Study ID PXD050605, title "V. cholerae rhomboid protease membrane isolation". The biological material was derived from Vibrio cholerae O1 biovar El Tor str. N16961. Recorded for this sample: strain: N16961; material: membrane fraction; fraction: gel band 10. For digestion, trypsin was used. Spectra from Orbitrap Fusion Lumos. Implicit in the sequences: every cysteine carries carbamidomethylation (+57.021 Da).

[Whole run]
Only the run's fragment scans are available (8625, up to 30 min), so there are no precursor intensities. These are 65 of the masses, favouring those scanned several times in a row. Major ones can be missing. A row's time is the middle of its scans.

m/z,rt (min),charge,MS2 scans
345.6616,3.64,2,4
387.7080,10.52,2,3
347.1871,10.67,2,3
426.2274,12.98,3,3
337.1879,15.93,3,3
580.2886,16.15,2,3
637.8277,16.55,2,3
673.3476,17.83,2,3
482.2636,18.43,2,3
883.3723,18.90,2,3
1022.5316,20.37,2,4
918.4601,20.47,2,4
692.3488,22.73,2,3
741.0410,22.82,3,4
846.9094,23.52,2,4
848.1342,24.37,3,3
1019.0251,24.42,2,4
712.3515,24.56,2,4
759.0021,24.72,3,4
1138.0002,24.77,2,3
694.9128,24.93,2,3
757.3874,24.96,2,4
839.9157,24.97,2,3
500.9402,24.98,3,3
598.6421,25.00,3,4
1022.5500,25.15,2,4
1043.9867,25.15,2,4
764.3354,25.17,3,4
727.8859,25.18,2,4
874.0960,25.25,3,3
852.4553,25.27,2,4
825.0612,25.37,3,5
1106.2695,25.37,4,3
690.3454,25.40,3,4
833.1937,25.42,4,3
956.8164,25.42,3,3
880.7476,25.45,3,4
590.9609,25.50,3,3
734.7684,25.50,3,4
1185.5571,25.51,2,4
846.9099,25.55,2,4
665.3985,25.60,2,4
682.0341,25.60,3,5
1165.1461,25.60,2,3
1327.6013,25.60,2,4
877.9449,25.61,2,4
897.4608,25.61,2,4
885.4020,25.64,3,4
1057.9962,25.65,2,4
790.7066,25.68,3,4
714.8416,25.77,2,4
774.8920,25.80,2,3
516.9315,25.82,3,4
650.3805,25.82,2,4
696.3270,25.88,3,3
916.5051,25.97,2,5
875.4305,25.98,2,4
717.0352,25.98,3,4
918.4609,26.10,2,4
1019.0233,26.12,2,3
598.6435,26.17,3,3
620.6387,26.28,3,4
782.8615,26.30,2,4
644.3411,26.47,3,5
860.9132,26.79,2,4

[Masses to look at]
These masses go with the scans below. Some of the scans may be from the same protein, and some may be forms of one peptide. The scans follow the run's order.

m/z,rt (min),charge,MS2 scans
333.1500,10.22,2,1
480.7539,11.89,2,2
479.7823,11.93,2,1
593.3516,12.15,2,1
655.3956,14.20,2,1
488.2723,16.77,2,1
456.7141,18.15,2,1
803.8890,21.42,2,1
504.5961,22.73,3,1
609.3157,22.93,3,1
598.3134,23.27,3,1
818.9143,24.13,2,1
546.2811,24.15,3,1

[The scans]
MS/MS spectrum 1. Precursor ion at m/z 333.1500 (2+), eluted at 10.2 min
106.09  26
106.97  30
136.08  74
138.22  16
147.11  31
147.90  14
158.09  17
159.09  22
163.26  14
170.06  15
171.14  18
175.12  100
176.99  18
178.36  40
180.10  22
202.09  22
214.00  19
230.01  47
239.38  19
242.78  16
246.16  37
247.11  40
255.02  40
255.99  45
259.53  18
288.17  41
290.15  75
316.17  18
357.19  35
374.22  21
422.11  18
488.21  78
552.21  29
Matched peaks: no ion series assigned
Proposed peptide: unidentified

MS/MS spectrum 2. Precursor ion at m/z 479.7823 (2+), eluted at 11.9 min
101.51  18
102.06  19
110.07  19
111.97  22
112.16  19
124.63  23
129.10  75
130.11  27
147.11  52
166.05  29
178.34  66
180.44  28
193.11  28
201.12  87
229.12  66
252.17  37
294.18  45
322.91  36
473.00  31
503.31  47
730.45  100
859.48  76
Matched peaks:
102.06 → imm(E)
129.10 → y1-H2O
147.11 → y1
201.12 → a2
229.12 → b2
252.17 → y4^2+
503.31 → y4
730.45 → y6
859.48 → y7
Proposed peptide: VENIKVEK (confidence 98%)

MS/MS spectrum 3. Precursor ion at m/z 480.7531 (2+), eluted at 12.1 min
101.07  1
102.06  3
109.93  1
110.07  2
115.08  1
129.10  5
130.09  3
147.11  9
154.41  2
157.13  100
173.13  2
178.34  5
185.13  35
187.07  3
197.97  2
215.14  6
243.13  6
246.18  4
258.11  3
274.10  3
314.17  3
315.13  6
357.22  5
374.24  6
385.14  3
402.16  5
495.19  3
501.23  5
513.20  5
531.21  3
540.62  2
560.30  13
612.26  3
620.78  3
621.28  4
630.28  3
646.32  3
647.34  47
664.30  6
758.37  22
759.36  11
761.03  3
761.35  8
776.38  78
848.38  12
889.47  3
Matched peaks:
101.07 → imm(Q)
102.06 → imm(E)
129.10 → y1-H2O
130.09 → y1-NH3
147.11 → y1
157.13 → a2
185.13 → b2
187.07 → int(GE)
215.14 → int(LE-CO)
243.13 → int(LE)
246.18 → y2
258.11 → int(EQ)
274.10 → int(ESG)
314.17 → b3
315.13 → int(GEQ)
357.22 → y3-NH3
374.24 → y3
402.16 → int(SGEQ)
560.30 → y5
647.34 → y6
758.37 → y7-H2O
759.36 → y7-NH3
776.38 → y7
889.47 → y8
Proposed peptide: ALESGEQVK (confidence 99%)

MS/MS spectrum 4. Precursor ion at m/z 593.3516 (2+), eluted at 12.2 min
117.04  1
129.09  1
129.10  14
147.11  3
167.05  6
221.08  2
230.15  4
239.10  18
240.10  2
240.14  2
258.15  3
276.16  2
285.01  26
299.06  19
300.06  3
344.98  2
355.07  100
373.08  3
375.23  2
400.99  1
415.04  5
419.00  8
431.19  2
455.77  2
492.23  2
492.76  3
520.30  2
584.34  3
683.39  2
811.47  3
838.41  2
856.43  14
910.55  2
Matched peaks:
129.10 → y1-H2O
147.11 → y1
258.15 → y2-H2O
276.16 → y2
375.23 → y3
455.77 → b8^2+
520.30 → b9^2+
584.34 → precursor-H2O^2+
683.39 → b6
811.47 → b7
910.55 → b8
Proposed peptide: ARVENIKVEK (confidence 90%)

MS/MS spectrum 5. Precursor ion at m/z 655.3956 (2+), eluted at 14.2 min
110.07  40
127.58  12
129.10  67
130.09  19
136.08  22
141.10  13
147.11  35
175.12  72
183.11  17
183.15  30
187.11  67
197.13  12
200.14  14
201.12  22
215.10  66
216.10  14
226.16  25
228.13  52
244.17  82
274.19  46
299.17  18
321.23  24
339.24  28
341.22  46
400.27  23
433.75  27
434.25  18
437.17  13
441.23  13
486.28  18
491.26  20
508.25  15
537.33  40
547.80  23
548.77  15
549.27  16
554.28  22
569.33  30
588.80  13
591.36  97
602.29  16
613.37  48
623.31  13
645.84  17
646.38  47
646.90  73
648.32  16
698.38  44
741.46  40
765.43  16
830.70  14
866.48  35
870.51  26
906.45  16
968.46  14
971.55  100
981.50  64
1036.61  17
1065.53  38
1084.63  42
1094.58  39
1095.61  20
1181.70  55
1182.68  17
Matched peaks:
175.12 → y1
226.16 → b2
274.19 → y2
321.23 → b3-H2O
339.24 → b3
486.28 → y8^2+
569.33 → b5
591.36 → y10^2+
613.37 → y5
741.46 → y6
870.51 → y7
971.55 → y8
1036.61 → b9
1084.63 → y9
1181.70 → y10
Proposed peptide: KPITEKPLEVR (confidence 99%)

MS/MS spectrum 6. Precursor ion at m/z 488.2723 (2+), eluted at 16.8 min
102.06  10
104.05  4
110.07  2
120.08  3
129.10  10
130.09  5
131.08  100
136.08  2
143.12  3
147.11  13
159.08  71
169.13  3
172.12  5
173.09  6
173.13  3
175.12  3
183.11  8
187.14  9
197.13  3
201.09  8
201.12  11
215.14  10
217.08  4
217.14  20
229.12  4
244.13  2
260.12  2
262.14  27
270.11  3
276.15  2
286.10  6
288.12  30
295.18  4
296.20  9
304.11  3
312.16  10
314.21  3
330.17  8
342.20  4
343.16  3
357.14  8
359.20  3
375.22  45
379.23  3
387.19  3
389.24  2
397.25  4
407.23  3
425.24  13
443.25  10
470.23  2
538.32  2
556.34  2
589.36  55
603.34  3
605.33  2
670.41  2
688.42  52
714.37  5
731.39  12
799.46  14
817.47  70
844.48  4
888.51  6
Matched peaks:
102.06 → imm(E)
129.10 → y1-H2O
130.09 → y1-NH3
131.08 → a2
147.11 → y1
159.08 → b2
173.09 → int(AE-CO)
173.13 → int(VT-CO)
183.11 → int(VT-H2O)
187.14 → int(TI-CO)
197.13 → int(TI-H2O)
201.09 → int(AE)
201.12 → int(VT)
215.14 → int(TI)
229.12 → int(EV)
244.13 → y2-H2O
260.12 → a3
262.14 → y2
270.11 → b3-H2O
288.12 → b3
295.18 → y5^2+
296.20 → int(VTI-H2O)
312.16 → int(EVT-H2O)
314.21 → int(VTI)
330.17 → int(EVT)
342.20 → int(ILD)
359.20 → a4
375.22 → y3
387.19 → b4
443.25 → int(EVTI)
470.23 → b5-H2O
589.36 → y5
670.41 → y6-H2O
688.42 → y6
799.46 → y7-H2O
817.47 → y7
888.51 → y8
Proposed peptide: SAEVTILDK (confidence 99%)

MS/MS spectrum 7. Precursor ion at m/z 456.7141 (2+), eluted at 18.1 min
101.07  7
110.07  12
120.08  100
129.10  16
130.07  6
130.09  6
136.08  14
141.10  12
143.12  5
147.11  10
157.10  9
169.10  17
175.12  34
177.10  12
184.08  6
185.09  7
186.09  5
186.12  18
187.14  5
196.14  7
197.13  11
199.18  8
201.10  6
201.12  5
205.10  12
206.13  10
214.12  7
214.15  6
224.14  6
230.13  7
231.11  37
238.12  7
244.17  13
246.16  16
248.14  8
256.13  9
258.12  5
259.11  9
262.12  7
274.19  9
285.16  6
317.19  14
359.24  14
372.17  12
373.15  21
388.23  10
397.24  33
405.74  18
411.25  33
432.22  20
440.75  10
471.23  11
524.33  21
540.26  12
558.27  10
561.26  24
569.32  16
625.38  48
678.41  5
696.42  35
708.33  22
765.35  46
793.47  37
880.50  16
Matched peaks:
120.08 → imm(F)
175.12 → y1
177.10 → a2
205.10 → b2
246.16 → y2
317.19 → y3
432.22 → y4
561.26 → y5
708.33 → y6
765.35 → y7
Proposed peptide: FGFEDAAR (confidence 99%)
Looks chimeric with: QFNVSPATIHVR, charge 3, m/z 456.92; its peaks: y2 274.19, y3 411.25, y4 524.33, y5 625.38, y6 696.42, y7 793.47, y8 880.50

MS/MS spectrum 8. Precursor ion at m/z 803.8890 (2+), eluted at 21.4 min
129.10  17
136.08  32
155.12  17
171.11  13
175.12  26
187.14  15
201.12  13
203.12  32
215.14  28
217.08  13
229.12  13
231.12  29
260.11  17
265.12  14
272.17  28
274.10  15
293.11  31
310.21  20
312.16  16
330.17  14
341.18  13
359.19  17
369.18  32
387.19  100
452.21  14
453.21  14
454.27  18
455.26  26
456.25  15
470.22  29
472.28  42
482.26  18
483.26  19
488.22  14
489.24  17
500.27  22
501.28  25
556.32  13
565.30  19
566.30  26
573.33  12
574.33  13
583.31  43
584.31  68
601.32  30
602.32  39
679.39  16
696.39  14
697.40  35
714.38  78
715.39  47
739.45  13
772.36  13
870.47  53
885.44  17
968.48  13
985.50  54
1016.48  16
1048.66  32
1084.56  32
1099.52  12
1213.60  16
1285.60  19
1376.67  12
Matched peaks:
136.08 → imm(Y)
175.12 → y1
203.12 → a2
231.12 → b2
369.18 → int(DGVP)
714.38 → y6
870.47 → y8
968.48 → y9-NH3
985.50 → y9
1084.56 → y10
1213.60 → y11
1376.67 → y12
Proposed peptide: VMYEVDGVPEELAR (confidence 99%)

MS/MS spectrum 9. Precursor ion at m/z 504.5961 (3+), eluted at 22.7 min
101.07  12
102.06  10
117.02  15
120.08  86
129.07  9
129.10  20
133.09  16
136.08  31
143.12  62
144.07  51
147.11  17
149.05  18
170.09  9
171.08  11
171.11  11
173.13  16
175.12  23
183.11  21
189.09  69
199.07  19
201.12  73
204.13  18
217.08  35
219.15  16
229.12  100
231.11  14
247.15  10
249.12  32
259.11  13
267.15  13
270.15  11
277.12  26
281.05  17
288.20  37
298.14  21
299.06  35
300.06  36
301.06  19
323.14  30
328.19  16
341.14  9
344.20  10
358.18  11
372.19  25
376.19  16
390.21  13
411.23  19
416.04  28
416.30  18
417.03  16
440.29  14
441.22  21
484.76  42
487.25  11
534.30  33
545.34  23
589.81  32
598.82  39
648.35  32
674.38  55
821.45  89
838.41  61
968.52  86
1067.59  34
Matched peaks:
102.06 → imm(E)
120.08 → imm(F)
129.10 → y1-H2O
147.11 → y1
173.13 → int(TV-CO)
183.11 → int(TV-H2O)
189.09 → a2
199.07 → b2-H2O
201.12 → int(TV)
217.08 → b2
219.15 → int(VF-CO)
229.12 → int(VE)
247.15 → int(VF)
249.12 → int(FE-CO)
259.11 → int(FE-H2O)
277.12 → int(FE)
298.14 → b3-H2O
328.19 → int(VEV)
358.18 → int(EVF-H2O)
376.19 → int(EVF)
411.23 → y6^2+
416.30 → y3
484.76 → y7^2+
534.30 → y8^2+
545.34 → y4
589.81 → y9-H2O^2+
598.82 → y9^2+
648.35 → y10^2+
674.38 → y5
821.45 → y6
968.52 → y7
1067.59 → y8
Proposed peptide: DTVEVFFEEIRK (confidence 99%)

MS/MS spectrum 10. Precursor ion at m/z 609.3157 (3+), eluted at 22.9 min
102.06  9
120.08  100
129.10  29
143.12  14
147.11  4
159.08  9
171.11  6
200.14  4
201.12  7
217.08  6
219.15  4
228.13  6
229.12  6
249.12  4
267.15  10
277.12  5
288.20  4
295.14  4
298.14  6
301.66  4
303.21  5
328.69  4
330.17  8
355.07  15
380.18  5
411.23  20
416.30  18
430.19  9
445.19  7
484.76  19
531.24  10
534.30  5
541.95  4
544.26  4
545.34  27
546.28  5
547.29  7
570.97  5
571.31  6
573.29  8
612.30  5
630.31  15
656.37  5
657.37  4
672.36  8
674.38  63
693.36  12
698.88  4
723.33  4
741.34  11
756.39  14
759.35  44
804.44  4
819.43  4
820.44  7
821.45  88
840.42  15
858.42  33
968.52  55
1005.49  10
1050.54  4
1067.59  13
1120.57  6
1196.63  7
Against scan 9, the neutral mass is about 314.16 Da heavier. Recurring here: scan 9's y4, y5, y6, y6^2+, y7, y7^2+, y8 and y8^2+. Shifted by that mass: that scan's b2 to 531.24 (b5 here).
Matched peaks:
102.06 → imm(E)
120.08 → imm(F)
129.10 → y1-H2O
147.11 → y1
159.08 → a2
200.14 → y3-NH3^2+
201.12 → int(TV)
217.08 → int(DT)
229.12 → int(VE)
249.12 → int(FE-CO)
267.15 → int(FF-CO)
277.12 → int(FE)
295.14 → int(FF)
298.14 → b3-NH3
303.21 → y2
328.69 → y5-H2O^2+
330.17 → int(TVE)
380.18 → b7^2+
411.23 → y6^2+
416.30 → y3
430.19 → b4
445.19 → int(DTVE)
484.76 → y7^2+
531.24 → b5
534.30 → y8^2+
545.34 → y4
570.97 → y14^3+
571.31 → y14^3+ 13C
612.30 → b6-H2O
630.31 → b6
656.37 → y5-H2O
674.38 → y5
698.88 → y11^2+
741.34 → b7-H2O
756.39 → y12^2+
759.35 → b7
820.44 → y13^2+
821.45 → y6
840.42 → b14^2+
858.42 → b8
968.52 → y7
1005.49 → b9
1067.59 → y8
1196.63 → y9
Proposed peptide: DAKDTVEVFFEEIRK (confidence 99%)

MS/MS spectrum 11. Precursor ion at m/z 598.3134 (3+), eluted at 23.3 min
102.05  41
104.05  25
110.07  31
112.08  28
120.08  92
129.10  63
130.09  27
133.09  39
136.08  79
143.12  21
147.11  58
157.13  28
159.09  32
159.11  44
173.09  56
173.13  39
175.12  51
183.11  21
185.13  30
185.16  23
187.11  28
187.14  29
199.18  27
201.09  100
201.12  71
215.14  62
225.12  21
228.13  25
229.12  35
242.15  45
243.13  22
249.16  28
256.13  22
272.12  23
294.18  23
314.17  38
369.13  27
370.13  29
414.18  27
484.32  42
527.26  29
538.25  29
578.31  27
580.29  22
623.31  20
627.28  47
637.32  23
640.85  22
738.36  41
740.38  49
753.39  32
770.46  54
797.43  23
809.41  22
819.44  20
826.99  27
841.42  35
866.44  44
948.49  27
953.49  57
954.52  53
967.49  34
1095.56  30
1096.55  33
Matched peaks:
102.05 → imm(E)
104.05 → imm(M)
120.08 → imm(F)
173.09 → a2
175.12 → y1
201.09 → b2
272.12 → int(AEA)
314.17 → b3
578.31 → y5
740.38 → y13^2+
819.44 → y7
948.49 → y8
1095.56 → y9
1096.55 → y9 13C
Proposed peptide: AELAEALFEQLGMSKR (confidence 90%)

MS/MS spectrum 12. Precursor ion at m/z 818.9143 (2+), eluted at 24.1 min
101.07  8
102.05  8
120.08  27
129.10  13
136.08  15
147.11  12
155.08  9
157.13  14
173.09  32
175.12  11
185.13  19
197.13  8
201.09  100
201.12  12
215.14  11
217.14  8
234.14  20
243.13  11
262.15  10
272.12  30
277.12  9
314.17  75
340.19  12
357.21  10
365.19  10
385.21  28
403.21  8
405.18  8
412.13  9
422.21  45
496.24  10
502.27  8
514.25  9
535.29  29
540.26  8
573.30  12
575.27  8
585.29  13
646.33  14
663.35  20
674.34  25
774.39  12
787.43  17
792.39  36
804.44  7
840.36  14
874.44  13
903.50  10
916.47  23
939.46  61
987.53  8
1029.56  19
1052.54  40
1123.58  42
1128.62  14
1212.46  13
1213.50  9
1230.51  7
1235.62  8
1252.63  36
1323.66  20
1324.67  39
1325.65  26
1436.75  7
Relative to scan 11, the neutral mass is about 156.10 Da lighter. Recurring here: that scan's b2 and b3. Shifted by that mass: scan 11's y5 to 422.21 (y4 here), y7 to 663.35 (y6 here), y8 to 792.39 (y7 here), y9 to 939.46 (y8 here).
Matched peaks:
101.07 → imm(Q)
102.05 → imm(E)
120.08 → imm(F)
129.10 → y1-H2O
147.11 → y1
157.13 → int(LA-CO)
173.09 → a2
185.13 → int(LA)
201.09 → b2
215.14 → int(EL-CO)
234.14 → y2
243.13 → int(EL)
272.12 → int(AEA)
277.12 → int(FE)
314.17 → b3
357.21 → a4
365.19 → y3
385.21 → b4
405.18 → y4-NH3
422.21 → y4
496.24 → b5-H2O
514.25 → b5
535.29 → y5
585.29 → b6
646.33 → y6-NH3
663.35 → y6
774.39 → y7-H2O
792.39 → y7
939.46 → y8
1052.54 → y9
1123.58 → y10
1252.63 → y11
1323.66 → y12
1436.75 → y13
Proposed peptide: AELAEALFEQLGMSK (confidence 99%)
Looks chimeric with: HSIMENQMDGSVVLEITAETPR, charge 3, m/z 819.73; its peaks: y1 175.12, y5 573.30, y7 787.43, y8 916.47, y9 1029.56, y10 1128.62

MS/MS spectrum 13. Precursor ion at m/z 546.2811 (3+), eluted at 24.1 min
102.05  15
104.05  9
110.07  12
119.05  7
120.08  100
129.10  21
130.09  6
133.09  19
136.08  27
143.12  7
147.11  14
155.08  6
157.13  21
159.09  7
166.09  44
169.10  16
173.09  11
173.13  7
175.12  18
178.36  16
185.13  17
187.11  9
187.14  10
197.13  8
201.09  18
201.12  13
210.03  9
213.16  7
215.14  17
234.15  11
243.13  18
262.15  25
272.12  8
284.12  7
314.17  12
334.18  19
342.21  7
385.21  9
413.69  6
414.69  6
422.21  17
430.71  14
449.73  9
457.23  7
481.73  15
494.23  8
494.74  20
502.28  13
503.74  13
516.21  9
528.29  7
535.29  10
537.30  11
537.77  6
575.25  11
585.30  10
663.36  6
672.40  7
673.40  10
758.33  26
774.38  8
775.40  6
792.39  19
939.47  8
Same neutral mass as scan 12, in a different charge state and at about the same time. The peaks in common include that scan's b6, y1, y2, y4, y5, y6, y7 and y8.
Matched peaks:
102.05 → imm(E)
104.05 → imm(M)
120.08 → imm(F)
129.10 → y1-H2O
130.09 → y1-NH3
147.11 → y1
173.09 → a2
201.09 → b2
234.15 → y2
272.12 → int(AEA)
314.17 → b3
385.21 → b4
422.21 → y4
535.29 → y5
585.30 → b6
663.36 → y6
774.38 → y7-H2O
792.39 → y7
939.47 → y8
Proposed peptide: AELAEALFEQLGMSK (confidence 99%)

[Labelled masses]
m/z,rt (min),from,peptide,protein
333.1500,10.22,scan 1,not assigned,-
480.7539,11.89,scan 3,ALESGEQVK,ihfA
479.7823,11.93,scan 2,VENIKVEK,ihfA
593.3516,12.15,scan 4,ARVENIKVEK,ihfA
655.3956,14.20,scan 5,KPITEKPLEVR,rplP
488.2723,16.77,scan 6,SAEVTILDK,DUF2500 domain-containing protein (Q9KVK3)
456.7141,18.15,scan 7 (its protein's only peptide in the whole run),FGFEDAAR,"Acetyltransferase, putative (Q9KU68) (rests on one peptide)"
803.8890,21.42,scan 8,VMYEVDGVPEELAR,rplP
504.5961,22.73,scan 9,DTVEVFFEEIRK,ihfA
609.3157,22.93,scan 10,DAKDTVEVFFEEIRK,ihfA
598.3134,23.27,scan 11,AELAEALFEQLGMSKR,ihfA
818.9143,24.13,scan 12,AELAEALFEQLGMSK,ihfA
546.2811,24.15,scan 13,AELAEALFEQLGMSK,ihfA

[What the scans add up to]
- Scans 2, 3, 4, 9, 10, 11, 12 and 13: 7 peptides of Integration host factor subunit alpha (ihfA, Q9KSN4). These scans cover residues 6-45 and 89-98 of its 98 residues.
- Scans 5 and 8: 2 peptides of Large ribosomal subunit protein uL16 (rplP, Q9KNZ1). These scans cover residues 71-81 and 101-114 of its 136 residues.